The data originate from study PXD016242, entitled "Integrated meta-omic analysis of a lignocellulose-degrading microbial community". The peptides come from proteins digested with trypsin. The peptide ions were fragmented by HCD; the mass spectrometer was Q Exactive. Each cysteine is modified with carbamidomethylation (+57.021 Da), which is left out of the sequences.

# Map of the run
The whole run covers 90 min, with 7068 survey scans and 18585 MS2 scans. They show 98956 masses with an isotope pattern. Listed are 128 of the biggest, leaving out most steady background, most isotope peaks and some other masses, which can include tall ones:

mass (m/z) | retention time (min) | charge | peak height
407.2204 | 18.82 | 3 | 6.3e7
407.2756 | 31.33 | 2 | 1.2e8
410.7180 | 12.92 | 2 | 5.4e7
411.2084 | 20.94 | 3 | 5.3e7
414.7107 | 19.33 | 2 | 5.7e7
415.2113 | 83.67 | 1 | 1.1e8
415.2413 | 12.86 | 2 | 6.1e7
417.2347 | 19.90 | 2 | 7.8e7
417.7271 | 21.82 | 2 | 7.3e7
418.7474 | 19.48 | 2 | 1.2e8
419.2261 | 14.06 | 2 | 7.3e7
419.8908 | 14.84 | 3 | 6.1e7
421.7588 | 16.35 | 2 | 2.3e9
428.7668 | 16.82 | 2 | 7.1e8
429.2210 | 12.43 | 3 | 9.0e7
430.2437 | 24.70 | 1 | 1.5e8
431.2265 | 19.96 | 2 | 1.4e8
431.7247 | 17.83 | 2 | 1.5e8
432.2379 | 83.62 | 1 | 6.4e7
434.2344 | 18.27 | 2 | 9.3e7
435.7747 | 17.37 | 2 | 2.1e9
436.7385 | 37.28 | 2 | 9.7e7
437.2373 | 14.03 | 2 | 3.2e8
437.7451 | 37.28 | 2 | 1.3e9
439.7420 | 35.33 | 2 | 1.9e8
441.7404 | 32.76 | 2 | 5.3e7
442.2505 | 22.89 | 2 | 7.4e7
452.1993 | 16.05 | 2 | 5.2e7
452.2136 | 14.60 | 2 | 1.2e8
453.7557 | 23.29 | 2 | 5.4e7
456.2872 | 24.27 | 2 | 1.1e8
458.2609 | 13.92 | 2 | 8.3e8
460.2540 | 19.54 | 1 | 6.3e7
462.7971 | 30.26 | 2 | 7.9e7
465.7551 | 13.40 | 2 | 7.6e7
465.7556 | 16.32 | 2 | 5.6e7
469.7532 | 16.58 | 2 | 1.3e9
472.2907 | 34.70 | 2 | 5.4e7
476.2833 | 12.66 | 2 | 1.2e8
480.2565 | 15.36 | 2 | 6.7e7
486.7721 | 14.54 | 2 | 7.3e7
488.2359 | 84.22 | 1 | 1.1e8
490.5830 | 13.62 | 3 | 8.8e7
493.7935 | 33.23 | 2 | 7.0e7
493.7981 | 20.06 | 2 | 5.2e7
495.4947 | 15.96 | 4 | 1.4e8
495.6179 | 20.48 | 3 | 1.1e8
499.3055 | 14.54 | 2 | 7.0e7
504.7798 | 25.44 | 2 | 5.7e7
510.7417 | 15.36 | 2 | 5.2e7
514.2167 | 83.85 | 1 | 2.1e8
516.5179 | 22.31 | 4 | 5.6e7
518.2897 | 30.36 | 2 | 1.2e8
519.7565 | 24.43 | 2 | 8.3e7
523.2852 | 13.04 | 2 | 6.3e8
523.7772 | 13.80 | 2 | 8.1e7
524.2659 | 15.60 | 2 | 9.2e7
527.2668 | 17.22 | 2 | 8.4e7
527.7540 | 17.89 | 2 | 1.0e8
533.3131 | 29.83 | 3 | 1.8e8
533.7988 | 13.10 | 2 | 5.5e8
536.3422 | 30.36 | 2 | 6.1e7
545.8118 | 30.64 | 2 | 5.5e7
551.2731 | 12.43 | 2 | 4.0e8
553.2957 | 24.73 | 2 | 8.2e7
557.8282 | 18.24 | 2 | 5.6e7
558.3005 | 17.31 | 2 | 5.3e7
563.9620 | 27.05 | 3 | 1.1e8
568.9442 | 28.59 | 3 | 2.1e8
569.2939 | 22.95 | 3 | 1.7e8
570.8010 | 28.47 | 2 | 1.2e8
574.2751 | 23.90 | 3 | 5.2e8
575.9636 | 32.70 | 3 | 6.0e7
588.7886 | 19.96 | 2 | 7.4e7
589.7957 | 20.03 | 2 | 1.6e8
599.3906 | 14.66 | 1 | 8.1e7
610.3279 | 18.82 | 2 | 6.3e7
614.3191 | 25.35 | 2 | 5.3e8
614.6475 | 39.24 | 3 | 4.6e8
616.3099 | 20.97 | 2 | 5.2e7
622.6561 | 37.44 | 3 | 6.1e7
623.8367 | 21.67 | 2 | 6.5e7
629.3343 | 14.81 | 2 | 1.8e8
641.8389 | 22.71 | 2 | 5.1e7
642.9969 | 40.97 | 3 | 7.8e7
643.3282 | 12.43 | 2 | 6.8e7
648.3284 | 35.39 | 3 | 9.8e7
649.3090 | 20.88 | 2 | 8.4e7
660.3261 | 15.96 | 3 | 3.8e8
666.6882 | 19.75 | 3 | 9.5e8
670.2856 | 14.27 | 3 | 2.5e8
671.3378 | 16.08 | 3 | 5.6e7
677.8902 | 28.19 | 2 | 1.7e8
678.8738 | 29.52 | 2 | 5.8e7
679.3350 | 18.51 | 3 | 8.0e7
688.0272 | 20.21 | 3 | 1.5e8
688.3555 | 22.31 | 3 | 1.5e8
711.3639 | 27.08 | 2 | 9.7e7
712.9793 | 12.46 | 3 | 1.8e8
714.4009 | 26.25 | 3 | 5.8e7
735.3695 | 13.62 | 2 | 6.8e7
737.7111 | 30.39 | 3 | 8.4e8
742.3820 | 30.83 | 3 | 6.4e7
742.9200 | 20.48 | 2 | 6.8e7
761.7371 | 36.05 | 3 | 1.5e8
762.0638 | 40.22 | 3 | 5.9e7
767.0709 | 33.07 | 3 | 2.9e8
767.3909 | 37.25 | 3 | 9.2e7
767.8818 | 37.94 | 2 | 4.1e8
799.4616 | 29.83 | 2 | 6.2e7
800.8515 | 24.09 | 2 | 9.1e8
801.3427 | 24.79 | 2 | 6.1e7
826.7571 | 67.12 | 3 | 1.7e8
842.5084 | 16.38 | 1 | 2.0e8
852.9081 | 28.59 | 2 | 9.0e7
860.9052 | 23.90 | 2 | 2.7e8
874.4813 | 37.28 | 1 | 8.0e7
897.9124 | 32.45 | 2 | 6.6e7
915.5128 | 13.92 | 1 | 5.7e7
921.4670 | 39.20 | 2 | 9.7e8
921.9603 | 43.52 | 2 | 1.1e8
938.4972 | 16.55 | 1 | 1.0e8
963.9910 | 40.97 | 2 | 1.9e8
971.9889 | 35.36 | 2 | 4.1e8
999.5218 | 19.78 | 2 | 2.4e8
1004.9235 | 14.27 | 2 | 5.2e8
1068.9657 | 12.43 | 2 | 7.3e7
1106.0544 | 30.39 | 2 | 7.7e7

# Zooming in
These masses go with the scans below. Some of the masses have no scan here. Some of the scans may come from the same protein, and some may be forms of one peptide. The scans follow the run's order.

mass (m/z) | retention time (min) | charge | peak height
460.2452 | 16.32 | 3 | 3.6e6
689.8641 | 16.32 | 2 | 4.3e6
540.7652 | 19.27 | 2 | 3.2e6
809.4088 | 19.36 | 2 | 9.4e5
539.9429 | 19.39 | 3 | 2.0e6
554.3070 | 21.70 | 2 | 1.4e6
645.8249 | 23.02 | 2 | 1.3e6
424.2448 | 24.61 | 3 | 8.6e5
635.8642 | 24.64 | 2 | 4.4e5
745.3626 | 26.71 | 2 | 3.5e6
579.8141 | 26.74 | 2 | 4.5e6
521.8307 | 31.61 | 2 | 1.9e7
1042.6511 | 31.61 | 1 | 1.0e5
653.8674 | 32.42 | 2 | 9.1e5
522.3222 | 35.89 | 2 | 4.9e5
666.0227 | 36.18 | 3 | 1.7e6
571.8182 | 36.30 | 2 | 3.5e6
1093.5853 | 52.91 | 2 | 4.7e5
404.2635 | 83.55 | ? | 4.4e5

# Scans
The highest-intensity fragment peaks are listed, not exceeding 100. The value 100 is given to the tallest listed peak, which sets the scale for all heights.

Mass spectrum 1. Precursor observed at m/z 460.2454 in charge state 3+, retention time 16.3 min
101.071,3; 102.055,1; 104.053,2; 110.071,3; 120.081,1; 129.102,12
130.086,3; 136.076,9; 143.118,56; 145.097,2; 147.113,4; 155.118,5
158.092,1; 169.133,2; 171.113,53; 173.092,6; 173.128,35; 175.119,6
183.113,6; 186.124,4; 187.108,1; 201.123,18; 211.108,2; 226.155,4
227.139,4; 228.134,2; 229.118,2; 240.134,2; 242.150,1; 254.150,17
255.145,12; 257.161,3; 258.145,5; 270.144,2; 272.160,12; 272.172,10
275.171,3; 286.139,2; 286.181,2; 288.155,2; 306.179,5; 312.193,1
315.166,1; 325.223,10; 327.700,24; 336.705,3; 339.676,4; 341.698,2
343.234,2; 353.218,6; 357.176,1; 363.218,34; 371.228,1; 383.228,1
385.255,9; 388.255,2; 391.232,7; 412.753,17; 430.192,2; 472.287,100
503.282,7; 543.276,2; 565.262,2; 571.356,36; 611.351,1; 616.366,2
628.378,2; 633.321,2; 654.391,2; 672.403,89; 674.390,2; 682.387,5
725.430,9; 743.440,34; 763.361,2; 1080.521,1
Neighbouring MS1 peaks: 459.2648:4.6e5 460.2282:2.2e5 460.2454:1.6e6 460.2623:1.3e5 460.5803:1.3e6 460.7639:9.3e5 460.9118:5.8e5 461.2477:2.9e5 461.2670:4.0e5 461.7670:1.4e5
Assignment: LGKEDYGLDIQK - 0.99
Source protein: CheW protein (Cthe_0491, A3DCQ0, Acetivibrio thermocellus)
Fragment assignments:
101.071  immonium Q
102.055  immonium E
129.102  y1-H2O
130.086  y1-NH3
136.076  immonium Y
143.118  a2
147.113  y1
171.113  b2
257.161  y2-H2O
258.145  y2-NH3
275.171  y2
286.139  internal GLD
315.166  internal GKE
357.176  internal DIQ
371.228  y3-NH3
388.255  y3
430.192  internal GKED
503.282  y4
543.276  b5
616.366  y5
633.321  y11++
763.361  b7
1080.521  y9

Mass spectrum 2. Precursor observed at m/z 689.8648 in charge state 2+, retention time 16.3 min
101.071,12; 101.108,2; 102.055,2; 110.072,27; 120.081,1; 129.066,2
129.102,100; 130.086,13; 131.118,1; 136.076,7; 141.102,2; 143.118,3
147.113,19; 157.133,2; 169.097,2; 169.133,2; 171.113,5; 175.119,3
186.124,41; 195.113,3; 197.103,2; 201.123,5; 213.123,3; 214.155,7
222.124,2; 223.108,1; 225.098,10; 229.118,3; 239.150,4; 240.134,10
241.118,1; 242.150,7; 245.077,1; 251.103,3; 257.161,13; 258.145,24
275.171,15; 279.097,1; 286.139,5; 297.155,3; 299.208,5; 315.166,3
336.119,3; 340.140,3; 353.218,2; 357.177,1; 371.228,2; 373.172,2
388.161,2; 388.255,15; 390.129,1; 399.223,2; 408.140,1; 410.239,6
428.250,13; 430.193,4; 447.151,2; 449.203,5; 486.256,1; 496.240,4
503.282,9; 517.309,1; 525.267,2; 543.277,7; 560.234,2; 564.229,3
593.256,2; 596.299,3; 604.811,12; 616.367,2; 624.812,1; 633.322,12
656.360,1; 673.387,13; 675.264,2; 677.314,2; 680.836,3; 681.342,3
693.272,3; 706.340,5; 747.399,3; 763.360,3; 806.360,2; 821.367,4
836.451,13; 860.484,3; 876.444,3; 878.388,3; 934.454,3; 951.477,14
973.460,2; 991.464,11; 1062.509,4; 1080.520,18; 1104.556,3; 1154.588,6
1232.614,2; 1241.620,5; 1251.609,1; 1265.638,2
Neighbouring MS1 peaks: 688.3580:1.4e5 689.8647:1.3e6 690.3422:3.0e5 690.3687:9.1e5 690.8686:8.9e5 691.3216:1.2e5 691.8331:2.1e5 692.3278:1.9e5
Same neutral mass as scan 1, in a different charge state and at about the same time. Shared peaks include that scan's b7, y1, y2, y3, y4, y5, y9 and y11++.
Assignment: LGKEDYGLDIQK - 0.99
Source protein: CheW protein (Cthe_0491, A3DCQ0, Acetivibrio thermocellus)
Fragment assignments:
101.071  immonium Q
101.108  immonium K
102.055  immonium E
129.102  y1-H2O
130.086  y1-NH3
136.076  immonium Y
143.118  a2
147.113  y1
171.113  b2
186.124  internal GK
201.123  internal LD-CO
214.155  internal IQ-CO
229.118  internal LD
242.150  internal IQ
245.077  internal ED
251.103  internal DY-CO
257.161  y2-H2O
258.145  y2-NH3
275.171  y2
279.097  internal DY
286.139  internal GLD
297.155  internal GKE-H2O
299.208  b3
315.166  internal GKE
336.119  internal DYG
357.177  internal DIQ
371.228  y3-NH3
373.172  internal KED
388.255  y3
390.129  internal EDY-H2O
399.223  internal GLDI
408.140  internal EDY
410.239  b4-H2O
428.250  b4
430.193  internal GKED
449.203  internal DYGL
486.256  y4-NH3
496.240  b9++
503.282  y4
525.267  b5-H2O
543.277  b5
596.299  y10-NH3++
604.811  y10++
616.367  y5
624.812  y11-NH3++
633.322  y11++
656.360  y6-NH3
673.387  y6
706.340  b6
763.360  b7
836.451  y7
876.444  b8
934.454  y8-NH3
951.477  y8
973.460  b9-H2O
991.464  b9
1062.509  y9-H2O
1080.520  y9
1104.556  b10
1232.614  b11
1265.638  y11

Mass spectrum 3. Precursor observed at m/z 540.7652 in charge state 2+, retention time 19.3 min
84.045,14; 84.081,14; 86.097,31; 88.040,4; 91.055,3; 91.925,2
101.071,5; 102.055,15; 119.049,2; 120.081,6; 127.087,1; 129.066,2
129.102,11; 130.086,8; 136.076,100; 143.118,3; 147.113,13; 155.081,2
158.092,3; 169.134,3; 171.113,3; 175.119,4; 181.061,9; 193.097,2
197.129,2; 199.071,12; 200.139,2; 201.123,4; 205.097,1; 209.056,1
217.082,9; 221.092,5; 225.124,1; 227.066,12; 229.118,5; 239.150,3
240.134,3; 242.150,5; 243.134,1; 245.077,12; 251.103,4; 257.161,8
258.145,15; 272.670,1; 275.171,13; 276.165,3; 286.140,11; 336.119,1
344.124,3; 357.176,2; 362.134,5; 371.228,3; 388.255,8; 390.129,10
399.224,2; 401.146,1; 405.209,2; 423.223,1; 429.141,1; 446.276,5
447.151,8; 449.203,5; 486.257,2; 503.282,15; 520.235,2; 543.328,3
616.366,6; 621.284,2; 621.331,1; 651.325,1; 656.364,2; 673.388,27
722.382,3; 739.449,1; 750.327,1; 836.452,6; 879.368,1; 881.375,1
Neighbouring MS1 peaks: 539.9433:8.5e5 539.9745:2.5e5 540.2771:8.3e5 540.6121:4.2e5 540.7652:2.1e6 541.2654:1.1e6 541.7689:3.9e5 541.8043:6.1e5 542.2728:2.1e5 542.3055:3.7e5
Compared with scan 1, this peptide measures about 298.20 Da lighter. Shared peaks include scan 1's y1, y2, y3, y4 and y5. Shifted by that mass: that scan's b5 to 245.077 (b2 here).
Assignment: EDYGLDIQK - 0.99
Source protein: CheW protein (Cthe_0491, A3DCQ0, Acetivibrio thermocellus)
Fragment assignments:
84.045  immonium E-H2O
84.081  immonium K-NH3
86.097  immonium L/I
88.040  immonium D
101.071  immonium Q
102.055  a1
129.102  y1-H2O
130.086  y1-NH3
136.076  immonium Y
143.118  internal GL-CO
147.113  y1
171.113  internal GL
193.097  internal YG-CO
201.123  internal LD-CO
217.082  a2
221.092  internal YG
227.066  b2-H2O
229.118  internal LD
242.150  internal IQ
245.077  b2
257.161  y2-H2O
258.145  y2-NH3
275.171  y2
286.140  internal GLD
336.119  internal DYG
357.176  internal DIQ
371.228  y3-NH3
388.255  y3
390.129  b3-H2O
399.224  internal GLDI
447.151  b4-H2O
449.203  internal DYGL
486.257  y4-NH3
503.282  y4
616.366  y5
656.364  y6-NH3
673.388  y6
836.452  y7

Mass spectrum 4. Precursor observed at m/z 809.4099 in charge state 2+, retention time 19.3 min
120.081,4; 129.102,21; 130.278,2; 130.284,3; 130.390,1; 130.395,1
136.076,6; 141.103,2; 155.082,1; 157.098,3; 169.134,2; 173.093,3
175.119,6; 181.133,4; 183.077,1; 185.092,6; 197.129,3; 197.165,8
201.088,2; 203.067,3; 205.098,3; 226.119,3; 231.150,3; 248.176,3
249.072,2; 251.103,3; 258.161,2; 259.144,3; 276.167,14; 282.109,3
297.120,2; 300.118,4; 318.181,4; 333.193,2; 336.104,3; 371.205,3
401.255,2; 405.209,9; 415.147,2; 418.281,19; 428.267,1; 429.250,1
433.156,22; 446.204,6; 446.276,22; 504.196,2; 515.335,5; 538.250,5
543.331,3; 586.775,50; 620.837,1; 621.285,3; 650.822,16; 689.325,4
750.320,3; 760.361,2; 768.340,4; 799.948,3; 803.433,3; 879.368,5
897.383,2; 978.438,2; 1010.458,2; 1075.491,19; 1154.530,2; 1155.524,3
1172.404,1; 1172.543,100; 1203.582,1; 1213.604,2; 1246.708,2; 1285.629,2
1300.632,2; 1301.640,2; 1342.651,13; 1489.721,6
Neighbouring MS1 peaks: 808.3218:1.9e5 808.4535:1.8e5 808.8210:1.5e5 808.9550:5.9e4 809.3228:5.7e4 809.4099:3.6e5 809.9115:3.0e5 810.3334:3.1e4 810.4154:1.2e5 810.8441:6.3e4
Assignment: KFGLPPVEETDETR - 0.99
Source protein: CheW protein (Cthe_0491, A3DCQ0, Acetivibrio thermocellus)
Fragment assignments:
120.081  immonium F
169.134  internal PV-CO
175.119  y1
197.129  internal PV
205.098  internal FG
248.176  a2
258.161  b2-H2O
259.144  b2-NH3
276.167  b2
318.181  internal FGL
333.193  b3
405.209  y3
418.281  a4
428.267  b4-H2O
429.250  b4-NH3
446.276  b4
515.335  a5
538.250  y9++
543.331  b5
586.775  y10++
621.285  y5
750.320  y6
879.368  y7
978.438  y8
1075.491  y9
1154.530  y10-H2O
1155.524  y10-NH3
1172.543  y10
1213.604  b11
1285.629  y11
1342.651  b12
1489.721  y13

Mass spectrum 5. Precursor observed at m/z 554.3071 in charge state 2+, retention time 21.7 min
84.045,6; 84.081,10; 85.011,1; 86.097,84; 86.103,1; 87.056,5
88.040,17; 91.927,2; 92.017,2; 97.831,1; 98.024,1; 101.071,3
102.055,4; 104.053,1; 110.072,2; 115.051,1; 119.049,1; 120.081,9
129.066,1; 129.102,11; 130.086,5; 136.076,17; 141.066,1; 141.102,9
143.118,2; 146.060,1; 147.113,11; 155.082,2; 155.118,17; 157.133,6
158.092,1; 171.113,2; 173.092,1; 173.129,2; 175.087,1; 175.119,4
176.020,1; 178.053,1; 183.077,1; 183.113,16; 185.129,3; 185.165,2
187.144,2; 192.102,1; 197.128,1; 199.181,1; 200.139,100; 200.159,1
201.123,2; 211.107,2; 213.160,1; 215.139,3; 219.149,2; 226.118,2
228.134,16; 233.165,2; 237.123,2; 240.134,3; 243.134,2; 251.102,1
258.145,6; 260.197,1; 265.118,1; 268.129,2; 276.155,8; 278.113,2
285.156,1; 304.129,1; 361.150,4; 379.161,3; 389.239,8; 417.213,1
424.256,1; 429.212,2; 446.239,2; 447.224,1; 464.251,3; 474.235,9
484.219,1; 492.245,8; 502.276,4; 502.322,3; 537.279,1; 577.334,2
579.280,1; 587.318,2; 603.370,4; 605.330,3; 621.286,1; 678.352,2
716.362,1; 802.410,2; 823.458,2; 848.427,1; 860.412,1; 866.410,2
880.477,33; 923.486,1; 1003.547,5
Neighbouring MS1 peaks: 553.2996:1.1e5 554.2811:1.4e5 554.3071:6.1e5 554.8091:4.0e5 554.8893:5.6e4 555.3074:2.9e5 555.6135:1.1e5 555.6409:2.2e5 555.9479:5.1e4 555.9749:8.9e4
Assignment: NIGGYTLIEK - 0.99
Source protein: Isochorismatase hydrolase (Cthe_1178, A3DEN1, Acetivibrio thermocellus)
Fragment assignments:
84.045  immonium E-H2O
84.081  immonium K-NH3
86.097  immonium L/I
87.056  a1
102.055  immonium E
115.051  internal GG
129.102  y1-H2O
130.086  y1-NH3
136.076  immonium Y
143.118  internal IG-CO
147.113  y1
171.113  internal IG
187.144  internal TL-CO
197.128  internal TL-H2O
200.139  a2
211.107  b2-NH3
215.139  internal TL
228.134  b2
237.123  internal YT-CO
243.134  internal IE
258.145  y2-H2O
265.118  internal YT
268.129  b3-NH3
276.155  y2
278.113  internal GGY
285.156  b3
379.161  internal GGYT
389.239  y3
502.322  y4
603.370  y5
823.458  y7
880.477  y8
Further peaks fit a co-eluting peptide: AGLGMVDGM[Oxidation]LK/2 at m/z 554.28, with b2 129.066, y2 260.197, y4 464.251, y5 579.280, y6 678.352, y8 866.410

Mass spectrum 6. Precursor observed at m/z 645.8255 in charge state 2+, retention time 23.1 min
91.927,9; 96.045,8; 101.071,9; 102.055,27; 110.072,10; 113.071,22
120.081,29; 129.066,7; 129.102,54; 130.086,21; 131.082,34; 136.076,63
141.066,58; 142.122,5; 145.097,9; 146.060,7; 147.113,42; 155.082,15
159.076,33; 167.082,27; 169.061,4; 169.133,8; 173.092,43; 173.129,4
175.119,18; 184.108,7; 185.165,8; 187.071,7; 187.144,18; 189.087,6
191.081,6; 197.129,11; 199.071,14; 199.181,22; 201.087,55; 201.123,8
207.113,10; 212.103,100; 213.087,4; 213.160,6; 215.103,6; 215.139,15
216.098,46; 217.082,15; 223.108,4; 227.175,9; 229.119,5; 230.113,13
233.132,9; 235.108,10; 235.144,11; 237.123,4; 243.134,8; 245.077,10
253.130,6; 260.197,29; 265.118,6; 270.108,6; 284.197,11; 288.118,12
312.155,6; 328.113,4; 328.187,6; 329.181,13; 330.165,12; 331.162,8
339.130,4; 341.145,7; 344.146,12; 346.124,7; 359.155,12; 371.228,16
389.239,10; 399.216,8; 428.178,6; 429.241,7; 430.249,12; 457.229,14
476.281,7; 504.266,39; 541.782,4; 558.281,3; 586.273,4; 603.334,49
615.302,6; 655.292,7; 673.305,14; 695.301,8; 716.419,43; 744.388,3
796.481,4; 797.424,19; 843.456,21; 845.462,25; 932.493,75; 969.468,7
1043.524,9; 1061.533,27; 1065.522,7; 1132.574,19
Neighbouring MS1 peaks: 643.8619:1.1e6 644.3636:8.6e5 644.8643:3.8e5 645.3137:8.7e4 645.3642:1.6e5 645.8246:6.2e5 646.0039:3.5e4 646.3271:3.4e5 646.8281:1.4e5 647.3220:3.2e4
Assignment: GTAESEIVDEIK - 0.99
Source protein: Isochorismatase hydrolase (Cthe_1178, A3DEN1, Acetivibrio thermocellus)
Fragment assignments:
102.055  immonium E
129.102  y1-H2O
130.086  y1-NH3
131.082  a2
141.066  b2-H2O
145.097  internal TA-CO
147.113  y1
155.082  internal TA-H2O
159.076  b2
173.092  internal TA
185.165  internal IV-CO
189.087  internal ES-CO
199.071  internal ES-H2O
201.087  internal AE
212.103  b3-H2O
213.160  internal IV
215.103  internal VD
215.139  internal EI-CO
217.082  internal ES
230.113  b3
243.134  internal EI
245.077  internal DE
260.197  y2
270.108  internal AES-H2O
288.118  internal AES
312.155  internal SEI-H2O
328.113  internal ESE-H2O
328.187  internal IVD
330.165  internal SEI
331.162  a4
341.145  b4-H2O
344.146  internal VDE
346.124  internal ESE
359.155  b4
371.228  y3-H2O
389.239  y3
428.178  b5-H2O
457.229  internal EIVD
504.266  y4
558.281  y10-NH3++
603.334  y5
716.419  y6
845.462  y7
932.493  y8
1043.524  y9-H2O
1061.533  y9
1132.574  y10

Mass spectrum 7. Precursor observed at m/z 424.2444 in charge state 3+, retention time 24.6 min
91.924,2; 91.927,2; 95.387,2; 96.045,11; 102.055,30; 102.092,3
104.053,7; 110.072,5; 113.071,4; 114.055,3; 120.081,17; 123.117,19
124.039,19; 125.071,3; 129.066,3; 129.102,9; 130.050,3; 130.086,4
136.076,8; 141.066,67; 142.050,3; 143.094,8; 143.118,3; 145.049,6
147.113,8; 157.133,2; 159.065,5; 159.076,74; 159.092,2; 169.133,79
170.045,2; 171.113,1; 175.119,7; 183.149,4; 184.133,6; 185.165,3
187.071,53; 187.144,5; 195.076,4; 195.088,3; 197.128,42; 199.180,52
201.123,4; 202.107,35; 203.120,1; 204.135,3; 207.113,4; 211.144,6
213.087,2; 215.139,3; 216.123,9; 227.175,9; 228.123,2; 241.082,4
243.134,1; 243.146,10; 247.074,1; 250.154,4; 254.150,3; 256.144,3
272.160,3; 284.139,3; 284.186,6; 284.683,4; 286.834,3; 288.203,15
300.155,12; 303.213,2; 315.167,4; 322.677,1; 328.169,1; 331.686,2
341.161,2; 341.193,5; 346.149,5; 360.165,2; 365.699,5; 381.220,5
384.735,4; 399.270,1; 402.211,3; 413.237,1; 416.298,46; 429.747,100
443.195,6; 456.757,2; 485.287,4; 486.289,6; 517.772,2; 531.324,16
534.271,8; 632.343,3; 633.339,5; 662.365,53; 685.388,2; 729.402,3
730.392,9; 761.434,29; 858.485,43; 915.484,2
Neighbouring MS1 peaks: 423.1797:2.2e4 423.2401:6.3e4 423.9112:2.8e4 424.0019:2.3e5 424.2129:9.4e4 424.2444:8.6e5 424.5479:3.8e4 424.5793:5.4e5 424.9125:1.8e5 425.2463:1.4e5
Assignment: GEIIPVMDLRK - 0.99
Source protein: CheW protein (Cthe_0491, A3DCQ0, Acetivibrio thermocellus)
Fragment assignments:
102.055  immonium E
104.053  immonium M
129.102  y1-H2O
130.086  y1-NH3
147.113  y1
159.076  a2
169.133  internal PV-CO
183.149  internal IP-CO
187.071  b2
197.128  internal PV
199.180  internal II-CO
211.144  internal IP
215.139  internal EI-CO
227.175  internal II
243.134  internal EI
247.074  internal MD
272.160  a3
300.155  b3
303.213  y2
322.677  y5-H2O++
328.169  internal PVM
331.686  y5++
381.220  y6++
399.270  y3-NH3
413.237  b4
416.298  y3
429.747  y7++
443.195  internal PVMD
486.289  y8++
531.324  y4
662.365  y5
761.434  y6
858.485  y7

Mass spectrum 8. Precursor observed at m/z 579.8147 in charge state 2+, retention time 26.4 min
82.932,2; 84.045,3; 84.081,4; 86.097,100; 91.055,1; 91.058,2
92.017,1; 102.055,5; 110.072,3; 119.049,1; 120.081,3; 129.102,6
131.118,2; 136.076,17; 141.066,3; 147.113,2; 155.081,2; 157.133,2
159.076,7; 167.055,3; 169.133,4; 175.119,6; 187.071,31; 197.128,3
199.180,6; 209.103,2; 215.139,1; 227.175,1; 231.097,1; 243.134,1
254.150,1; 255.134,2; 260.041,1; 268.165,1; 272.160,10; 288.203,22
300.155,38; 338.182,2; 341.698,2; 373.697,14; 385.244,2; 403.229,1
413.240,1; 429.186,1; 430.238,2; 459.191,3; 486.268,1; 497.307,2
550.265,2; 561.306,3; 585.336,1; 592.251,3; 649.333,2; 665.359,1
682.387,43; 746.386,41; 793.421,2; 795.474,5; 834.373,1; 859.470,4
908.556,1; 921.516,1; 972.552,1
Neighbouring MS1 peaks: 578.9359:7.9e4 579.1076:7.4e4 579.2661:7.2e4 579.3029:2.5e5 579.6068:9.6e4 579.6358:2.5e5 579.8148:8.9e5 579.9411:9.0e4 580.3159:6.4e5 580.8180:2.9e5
Relative to scan 7, this peptide measures about 112.10 Da lighter. The peaks in common include scan 7's b2, b3 and b4. Shifted by that mass, divided by the ion's charge: scan 7's y5 to 550.265 (y4 here), y6 to 649.333 (y5 here), y7 to 746.386 (y6 here), y7++ to 373.697 (y6++ here), y8++ to 430.238 (y7++ here).
Assignment: GEIIPVM[Oxidation]DLR - 0.99
Source protein: CheW protein (Cthe_0491, A3DCQ0, Acetivibrio thermocellus)
Fragment assignments:
84.045  immonium E-H2O
86.097  immonium L/I
102.055  immonium E
159.076  a2
169.133  internal PV-CO
175.119  y1
187.071  b2
197.128  internal PV
199.180  internal II-CO
215.139  internal EI-CO
227.175  internal II
243.134  internal EI
272.160  a3
288.203  y2
300.155  b3
341.698  y6-CH4SO++
373.697  y6++
385.244  a4
403.229  y3
413.240  b4
430.238  y7++
459.191  internal PVM[Oxidation]D
486.268  y4-CH4SO
550.265  y4
585.336  y5-CH4SO
649.333  y5
682.387  y6-CH4SO
746.386  y6
795.474  y7-CH4SO
859.470  y7
908.556  y8-CH4SO
972.552  y8

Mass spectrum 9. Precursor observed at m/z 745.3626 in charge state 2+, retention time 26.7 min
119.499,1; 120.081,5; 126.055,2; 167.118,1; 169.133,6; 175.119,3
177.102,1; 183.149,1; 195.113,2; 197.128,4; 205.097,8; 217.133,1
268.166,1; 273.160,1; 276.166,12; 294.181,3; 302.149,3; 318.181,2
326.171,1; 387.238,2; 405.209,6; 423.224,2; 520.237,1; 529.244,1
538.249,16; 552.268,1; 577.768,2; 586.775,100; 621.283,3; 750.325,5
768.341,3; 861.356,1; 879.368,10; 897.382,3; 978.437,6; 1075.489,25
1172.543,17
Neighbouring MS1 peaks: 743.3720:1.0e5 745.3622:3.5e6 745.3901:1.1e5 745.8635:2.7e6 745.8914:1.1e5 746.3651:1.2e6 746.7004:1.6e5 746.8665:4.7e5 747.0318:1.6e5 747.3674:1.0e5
Relative to scan 4, this peptide measures about 128.09 Da lighter. Recurring here: scan 4's y5, y6, y7, y8, y9, y9++, y10 and y10++. Moved by the same mass: that scan's b3 to 205.097 (b2 here), b4 to 318.181 (b3 here).
Assignment: FGLPPVEETDETR - 0.99
Source protein: CheW protein (Cthe_0491, A3DCQ0, Acetivibrio thermocellus)
Fragment assignments:
120.081  immonium F
167.118  internal PP-CO
169.133  internal PV-CO
175.119  y1
177.102  a2
195.113  internal PP
197.128  internal PV
205.097  b2
268.166  internal GLP
276.166  y2
294.181  internal PPV
318.181  b3
326.171  internal PVE
405.209  y3
423.224  internal PPVE
520.237  y4
529.244  y9-H2O++
538.249  y9++
552.268  internal PPVEE
577.768  y10-H2O++
586.775  y10++
621.283  y5
750.325  y6
861.356  y7-H2O
879.368  y7
978.437  y8
1075.489  y9
1172.543  y10

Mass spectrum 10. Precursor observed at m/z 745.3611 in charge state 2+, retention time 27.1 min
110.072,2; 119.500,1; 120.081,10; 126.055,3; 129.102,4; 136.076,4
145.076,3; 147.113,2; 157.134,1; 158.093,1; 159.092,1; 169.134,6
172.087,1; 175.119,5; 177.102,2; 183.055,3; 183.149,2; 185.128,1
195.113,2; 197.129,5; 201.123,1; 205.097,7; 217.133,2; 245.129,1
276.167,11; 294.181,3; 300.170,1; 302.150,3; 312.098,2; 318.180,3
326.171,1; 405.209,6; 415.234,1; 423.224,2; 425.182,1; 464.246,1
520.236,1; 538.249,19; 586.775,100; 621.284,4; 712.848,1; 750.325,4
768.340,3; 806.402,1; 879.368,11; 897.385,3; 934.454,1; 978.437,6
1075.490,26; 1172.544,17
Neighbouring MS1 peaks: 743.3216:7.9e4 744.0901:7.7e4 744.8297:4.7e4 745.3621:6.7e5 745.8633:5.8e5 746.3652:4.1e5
The same precursor as scan 9 and at about the same time. Shared peaks include that scan's y5, y6, y7, y8, y9, y9++, y10 and y10++.
Assignment: FGLPPVEETDETR - 0.99
Source protein: CheW protein (Cthe_0491, A3DCQ0, Acetivibrio thermocellus)
Fragment assignments:
120.081  immonium F
158.093  y1-NH3
169.134  internal PV-CO
175.119  y1
177.102  a2
195.113  internal PP
197.129  internal PV
205.097  b2
276.167  y2
294.181  internal PPV
300.170  b3-H2O
318.180  b3
326.171  internal PVE
405.209  y3
415.234  b4
423.224  internal PPVE
520.236  y4
538.249  y9++
586.775  y10++
621.284  y5
750.325  y6
879.368  y7
978.437  y8
1075.490  y9
1172.544  y10

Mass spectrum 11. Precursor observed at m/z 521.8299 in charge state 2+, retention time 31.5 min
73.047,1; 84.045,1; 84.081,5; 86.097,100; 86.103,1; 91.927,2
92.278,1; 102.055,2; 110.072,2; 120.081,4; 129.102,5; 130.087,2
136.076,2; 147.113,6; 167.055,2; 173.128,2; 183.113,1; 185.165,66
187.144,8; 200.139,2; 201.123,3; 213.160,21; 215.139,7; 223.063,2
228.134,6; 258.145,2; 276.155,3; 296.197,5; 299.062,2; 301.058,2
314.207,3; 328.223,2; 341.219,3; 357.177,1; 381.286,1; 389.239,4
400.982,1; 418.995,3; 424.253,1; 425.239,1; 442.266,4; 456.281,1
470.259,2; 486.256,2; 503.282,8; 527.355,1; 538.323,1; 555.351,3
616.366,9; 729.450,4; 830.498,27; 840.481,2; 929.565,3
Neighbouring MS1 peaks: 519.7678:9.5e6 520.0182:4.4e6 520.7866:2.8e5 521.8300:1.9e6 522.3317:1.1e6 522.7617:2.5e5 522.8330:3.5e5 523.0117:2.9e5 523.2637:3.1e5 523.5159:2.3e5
Assignment: IVTLLNLEK - 0.99
Source protein: CheW protein (Cthe_0491, A3DCQ0, Acetivibrio thermocellus)
Fragment assignments:
84.045  immonium E-H2O
84.081  immonium K-NH3
86.097  immonium L/I
102.055  immonium E
129.102  y1-H2O
130.087  y1-NH3
147.113  y1
173.128  internal VT-CO
183.113  internal VT-H2O
185.165  a2
187.144  internal TL-CO
200.139  internal LN-CO
201.123  internal VT
213.160  b2
215.139  internal TL
228.134  internal LN
258.145  y2-H2O
276.155  y2
296.197  b3-H2O
314.207  b3
328.223  internal TLL
341.219  internal LLN
357.177  internal NLE
389.239  y3
442.266  internal TLLN
456.281  y8-H2O++
470.259  internal LNLE
486.256  y4-NH3
503.282  y4
616.366  y5
729.450  y6
830.498  y7
929.565  y8

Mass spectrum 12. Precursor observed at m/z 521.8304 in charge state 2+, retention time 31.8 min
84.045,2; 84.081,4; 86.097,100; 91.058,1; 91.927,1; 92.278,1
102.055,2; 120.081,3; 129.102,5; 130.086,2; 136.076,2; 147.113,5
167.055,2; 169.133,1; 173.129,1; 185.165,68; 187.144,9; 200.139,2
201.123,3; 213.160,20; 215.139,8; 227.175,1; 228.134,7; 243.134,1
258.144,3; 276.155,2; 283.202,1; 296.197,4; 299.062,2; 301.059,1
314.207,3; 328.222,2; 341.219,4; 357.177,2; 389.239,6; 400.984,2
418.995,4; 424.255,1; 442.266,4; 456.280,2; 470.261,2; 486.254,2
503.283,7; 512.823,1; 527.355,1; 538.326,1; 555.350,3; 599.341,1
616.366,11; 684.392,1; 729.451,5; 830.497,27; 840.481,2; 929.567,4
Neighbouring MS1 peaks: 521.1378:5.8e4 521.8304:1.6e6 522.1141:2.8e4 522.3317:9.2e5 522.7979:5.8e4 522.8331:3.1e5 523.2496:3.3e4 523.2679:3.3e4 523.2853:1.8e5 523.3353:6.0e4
Same precursor as scan 11 and at about the same time. Shared peaks include scan 11's y1, y2, y3, y4, y5, y6, y7 and y8.
Assignment: IVTLLNLEK - 0.99
Source protein: CheW protein (Cthe_0491, A3DCQ0, Acetivibrio thermocellus)
Fragment assignments:
84.045  immonium E-H2O
84.081  immonium K-NH3
86.097  immonium L/I
102.055  immonium E
129.102  y1-H2O
130.086  y1-NH3
147.113  y1
173.129  internal VT-CO
185.165  a2
187.144  internal TL-CO
200.139  internal LN-CO
201.123  internal VT
213.160  b2
215.139  internal TL
227.175  internal LL
228.134  internal LN
243.134  internal LE
258.144  y2-H2O
276.155  y2
296.197  b3-H2O
314.207  b3
328.222  internal TLL
341.219  internal LLN
357.177  internal NLE
389.239  y3
442.266  internal TLLN
456.280  y8-H2O++
470.261  internal LNLE
486.254  y4-NH3
503.283  y4
512.823  precursor-H2O++
599.341  y5-NH3
616.366  y5
729.451  y6
830.497  y7
929.567  y8

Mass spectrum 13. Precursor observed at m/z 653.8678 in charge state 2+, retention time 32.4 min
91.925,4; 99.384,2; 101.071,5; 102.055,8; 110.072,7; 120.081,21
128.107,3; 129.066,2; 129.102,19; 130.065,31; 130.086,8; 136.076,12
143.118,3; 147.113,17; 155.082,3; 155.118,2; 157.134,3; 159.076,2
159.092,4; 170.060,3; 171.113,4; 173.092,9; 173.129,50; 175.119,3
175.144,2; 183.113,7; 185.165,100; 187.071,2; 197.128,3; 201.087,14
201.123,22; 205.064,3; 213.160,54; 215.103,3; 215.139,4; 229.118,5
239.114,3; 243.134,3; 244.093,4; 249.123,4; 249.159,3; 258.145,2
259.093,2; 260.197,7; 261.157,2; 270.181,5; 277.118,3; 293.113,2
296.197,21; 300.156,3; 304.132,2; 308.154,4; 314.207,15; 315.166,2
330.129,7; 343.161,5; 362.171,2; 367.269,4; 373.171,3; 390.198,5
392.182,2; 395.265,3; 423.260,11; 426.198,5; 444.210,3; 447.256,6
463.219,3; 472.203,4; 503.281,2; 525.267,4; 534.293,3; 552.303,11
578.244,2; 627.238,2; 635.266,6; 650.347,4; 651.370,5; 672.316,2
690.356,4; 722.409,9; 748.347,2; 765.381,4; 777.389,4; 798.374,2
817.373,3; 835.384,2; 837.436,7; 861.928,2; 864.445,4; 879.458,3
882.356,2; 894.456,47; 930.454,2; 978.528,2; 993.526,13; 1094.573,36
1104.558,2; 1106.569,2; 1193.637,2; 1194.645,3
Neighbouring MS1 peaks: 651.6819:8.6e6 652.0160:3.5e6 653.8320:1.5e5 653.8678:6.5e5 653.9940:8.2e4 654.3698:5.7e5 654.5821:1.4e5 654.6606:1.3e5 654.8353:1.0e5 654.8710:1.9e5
Assignment: IVTVGDAVEYIK - 0.99
Source protein: Acyl carrier protein (acpP, L7VN39, Thermoclostridium stercorarium)
Fragment assignments:
102.055  immonium E
129.102  y1-H2O
130.086  y1-NH3
136.076  immonium Y
143.118  internal AV-CO
147.113  y1
159.076  internal DA-CO
171.113  internal AV
173.129  internal VT-CO
183.113  internal VT-H2O
185.165  a2
187.071  internal DA
201.123  internal VT
213.160  b2
229.118  internal VE
244.093  internal GDA
258.145  internal TVG
260.197  y2
293.113  internal EY
296.197  b3-H2O
300.156  internal AVE
314.207  b3
343.161  internal VGDA
373.171  internal TVGD
392.182  internal VEY
395.265  b4-H2O
423.260  y3
463.219  internal AVEY
534.293  y4-H2O
552.303  y4
651.370  y5
722.409  y6
837.436  y7
894.456  y8
993.526  y9
1094.573  y10
1193.637  y11
1194.645  y11 isotope

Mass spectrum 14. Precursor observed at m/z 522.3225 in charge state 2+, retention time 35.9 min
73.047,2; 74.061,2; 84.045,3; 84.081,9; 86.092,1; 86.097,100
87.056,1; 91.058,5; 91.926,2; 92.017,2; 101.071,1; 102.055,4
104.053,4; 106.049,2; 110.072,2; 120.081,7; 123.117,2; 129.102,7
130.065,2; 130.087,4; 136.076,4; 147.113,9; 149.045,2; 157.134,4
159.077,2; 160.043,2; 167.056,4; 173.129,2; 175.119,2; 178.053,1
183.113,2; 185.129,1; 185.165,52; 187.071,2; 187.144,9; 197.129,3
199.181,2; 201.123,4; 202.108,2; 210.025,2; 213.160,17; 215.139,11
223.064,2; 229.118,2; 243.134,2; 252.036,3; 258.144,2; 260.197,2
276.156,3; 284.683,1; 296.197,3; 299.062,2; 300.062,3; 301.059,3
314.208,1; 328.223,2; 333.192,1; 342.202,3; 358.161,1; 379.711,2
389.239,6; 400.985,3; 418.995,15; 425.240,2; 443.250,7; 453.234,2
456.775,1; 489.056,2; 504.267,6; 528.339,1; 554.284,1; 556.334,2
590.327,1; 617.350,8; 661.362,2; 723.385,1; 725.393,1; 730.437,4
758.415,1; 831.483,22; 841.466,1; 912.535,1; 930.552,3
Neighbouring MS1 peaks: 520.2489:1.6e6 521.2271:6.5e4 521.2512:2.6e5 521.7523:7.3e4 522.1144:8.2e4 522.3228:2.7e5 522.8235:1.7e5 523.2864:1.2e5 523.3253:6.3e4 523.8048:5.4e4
Compared with scan 12, the neutral mass is about 0.98 Da heavier. The peaks in common include scan 12's b2, b3, y1, y2 and y3. Moved by the same mass: scan 12's y4 to 504.267, y5 to 617.350, y6 to 730.437, y7 to 831.483, y8 to 930.552.
Assignment: IVTLLN[Deamidated]LEK - 0.99
Source protein: CheW protein (Cthe_0491, A3DCQ0, Acetivibrio thermocellus)
Fragment assignments:
74.061  immonium T
84.045  immonium E-H2O
84.081  immonium K-NH3
86.097  immonium L/I
102.055  immonium E
129.102  y1-H2O
130.087  y1-NH3
147.113  y1
173.129  internal VT-CO
183.113  internal VT-H2O
185.165  a2
187.144  internal TL-CO
197.129  internal TL-H2O
201.123  internal VT
213.160  b2
215.139  internal TL
229.118  internal LN[Deamidated]
243.134  internal LE
258.144  y2-H2O
276.156  y2
296.197  b3-H2O
314.208  b3
328.223  internal TLL
342.202  internal LLN[Deamidated]
358.161  internal N[Deamidated]LE
389.239  y3
443.250  internal TLLN[Deamidated]
456.775  y8-H2O++
504.267  y4
617.350  y5
730.437  y6
831.483  y7
912.535  y8-H2O
930.552  y8

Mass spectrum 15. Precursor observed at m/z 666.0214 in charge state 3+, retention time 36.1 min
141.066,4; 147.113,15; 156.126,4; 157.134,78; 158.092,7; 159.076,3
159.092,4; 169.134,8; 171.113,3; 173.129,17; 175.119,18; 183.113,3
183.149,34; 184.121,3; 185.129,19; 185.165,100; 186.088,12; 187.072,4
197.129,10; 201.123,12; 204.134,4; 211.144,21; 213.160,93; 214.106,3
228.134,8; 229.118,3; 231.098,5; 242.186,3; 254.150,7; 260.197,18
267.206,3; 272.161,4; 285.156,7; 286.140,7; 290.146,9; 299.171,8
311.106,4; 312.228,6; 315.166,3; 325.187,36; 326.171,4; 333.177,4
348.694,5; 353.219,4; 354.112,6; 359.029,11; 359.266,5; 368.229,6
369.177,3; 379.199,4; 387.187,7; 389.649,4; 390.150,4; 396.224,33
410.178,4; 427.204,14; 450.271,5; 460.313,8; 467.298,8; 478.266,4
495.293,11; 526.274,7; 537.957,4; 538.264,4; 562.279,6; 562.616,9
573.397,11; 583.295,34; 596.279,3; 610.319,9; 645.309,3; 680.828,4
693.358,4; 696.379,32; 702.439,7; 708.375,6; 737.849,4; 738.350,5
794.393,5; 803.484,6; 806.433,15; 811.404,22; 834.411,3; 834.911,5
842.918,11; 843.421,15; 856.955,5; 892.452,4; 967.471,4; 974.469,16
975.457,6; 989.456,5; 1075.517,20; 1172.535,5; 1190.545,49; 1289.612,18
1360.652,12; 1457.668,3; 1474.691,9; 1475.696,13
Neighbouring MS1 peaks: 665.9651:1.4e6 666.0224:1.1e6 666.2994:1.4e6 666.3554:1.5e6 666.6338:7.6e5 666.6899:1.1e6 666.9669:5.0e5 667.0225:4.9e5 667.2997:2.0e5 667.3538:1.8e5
Assignment: VIVPLNAVDTYDLGVHDR - 0.99
Source protein: Isochorismatase hydrolase (Cthe_1178, A3DEN1, Acetivibrio thermocellus)
Fragment assignments:
158.092  y1-NH3
169.134  internal VP-CO
171.113  internal AV
175.119  y1
183.149  internal PL-CO
185.165  a2
186.088  internal NA
197.129  internal VP
201.123  internal DL-CO
211.144  internal PL
213.160  b2
214.106  y3++
228.134  internal LN
229.118  internal DL
285.156  internal NAV
286.140  internal AVD
290.146  y2
299.171  internal LNA
312.228  b3
325.187  internal PLN
348.694  y6++
387.187  internal AVDT
396.224  internal PLNA
410.178  y3-NH3
427.204  y3
495.293  internal PLNAV
526.274  y4
538.264  y9++
562.279  y15+++
562.616  y15+++ isotope
583.295  y5
610.319  internal PLNAVD
645.309  y11++
680.828  y12++
696.379  y6
737.849  y13++
738.350  y13++ isotope
794.393  y14++
811.404  y7
834.411  y15-NH3++
834.911  y15-NH3++ isotope
842.918  y15++
843.421  y15++ isotope
892.452  y16++
974.469  y8
1075.517  y9
1172.535  y10-H2O
1190.545  y10
1289.612  y11
1360.652  y12
1457.668  y13-NH3
1474.691  y13
1475.696  y13 isotope

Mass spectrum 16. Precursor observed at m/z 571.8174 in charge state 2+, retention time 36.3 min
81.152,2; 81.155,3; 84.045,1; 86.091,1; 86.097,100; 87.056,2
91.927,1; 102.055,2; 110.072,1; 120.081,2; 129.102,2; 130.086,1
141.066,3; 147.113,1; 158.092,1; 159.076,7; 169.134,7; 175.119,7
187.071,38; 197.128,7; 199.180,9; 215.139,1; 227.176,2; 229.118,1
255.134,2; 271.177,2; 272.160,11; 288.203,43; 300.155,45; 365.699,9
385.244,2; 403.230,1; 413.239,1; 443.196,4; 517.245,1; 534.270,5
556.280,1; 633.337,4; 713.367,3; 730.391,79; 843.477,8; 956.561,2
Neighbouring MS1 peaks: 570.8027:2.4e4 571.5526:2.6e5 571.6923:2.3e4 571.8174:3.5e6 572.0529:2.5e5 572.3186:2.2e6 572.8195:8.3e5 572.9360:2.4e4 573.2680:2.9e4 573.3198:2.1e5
Relative to scan 8, the neutral mass is about 15.99 Da lighter. Recurring here: that scan's b2, b3, b4, y1, y2 and y3. Moved by the same mass, divided by the ion's charge: scan 8's y4 to 534.270, y5 to 633.337, y6 to 730.391, y6++ to 365.699, y7 to 843.477.
Assignment: GEIIPVMDLR - 0.99
Source protein: CheW protein (Cthe_0491, A3DCQ0, Acetivibrio thermocellus)
Fragment assignments:
84.045  immonium E-H2O
86.097  immonium L/I
102.055  immonium E
158.092  y1-NH3
159.076  a2
169.134  internal PV-CO
175.119  y1
187.071  b2
197.128  internal PV
199.180  internal II-CO
227.176  internal II
229.118  internal DL
271.177  y2-NH3
272.160  a3
288.203  y2
300.155  b3
365.699  y6++
385.244  a4
403.230  y3
413.239  b4
443.196  internal PVMD
517.245  y4-NH3
534.270  y4
556.280  internal PVMDL
633.337  y5
713.367  y6-NH3
730.391  y6
843.477  y7
956.561  y8

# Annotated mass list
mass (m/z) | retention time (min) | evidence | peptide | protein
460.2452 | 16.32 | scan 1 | LGKEDYGLDIQK | CheW protein (A3DCQ0)
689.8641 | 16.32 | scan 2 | LGKEDYGLDIQK | CheW protein (A3DCQ0)
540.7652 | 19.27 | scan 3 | EDYGLDIQK | CheW protein (A3DCQ0)
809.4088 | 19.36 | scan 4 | KFGLPPVEETDETR | CheW protein (A3DCQ0)
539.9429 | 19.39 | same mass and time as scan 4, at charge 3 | KFGLPPVEETDETR | CheW protein (A3DCQ0)
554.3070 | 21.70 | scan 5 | NIGGYTLIEK | Isochorismatase hydrolase (A3DEN1)
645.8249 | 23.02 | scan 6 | GTAESEIVDEIK | Isochorismatase hydrolase (A3DEN1)
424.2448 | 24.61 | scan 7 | GEIIPVMDLRK | CheW protein (A3DCQ0)
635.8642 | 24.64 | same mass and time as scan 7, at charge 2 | GEIIPVMDLRK | CheW protein (A3DCQ0)
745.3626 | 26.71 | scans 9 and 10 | FGLPPVEETDETR | CheW protein (A3DCQ0)
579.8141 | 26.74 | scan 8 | GEIIPVM[Oxidation]DLR | CheW protein (A3DCQ0)
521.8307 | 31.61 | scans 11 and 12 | IVTLLNLEK | CheW protein (A3DCQ0)
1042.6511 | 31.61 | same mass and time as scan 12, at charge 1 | IVTLLNLEK | CheW protein (A3DCQ0)
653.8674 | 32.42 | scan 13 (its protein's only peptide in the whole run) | IVTVGDAVEYIK | acpP (rests on one peptide)
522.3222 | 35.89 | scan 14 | IVTLLN[Deamidated]LEK | CheW protein (A3DCQ0)
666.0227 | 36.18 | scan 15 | VIVPLNAVDTYDLGVHDR | Isochorismatase hydrolase (A3DEN1)
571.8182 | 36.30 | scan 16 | GEIIPVMDLR | CheW protein (A3DCQ0)
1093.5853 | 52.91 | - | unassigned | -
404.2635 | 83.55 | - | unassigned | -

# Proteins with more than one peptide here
- Scans 1, 2, 3, 4, 7, 8, 9, 10, 11, 12, 14 and 16: 7 peptides of CheW protein (Cthe_0491, A3DCQ0, Acetivibrio thermocellus). These scans cover residues 17-28, 56-80 and 134-142 of its 154 residues.
- Scans 5, 6 and 15: 3 peptides of Isochorismatase hydrolase (Cthe_1178, A3DEN1, Acetivibrio thermocellus). These scans cover residues 124-145 and 200-217 of its 241 residues.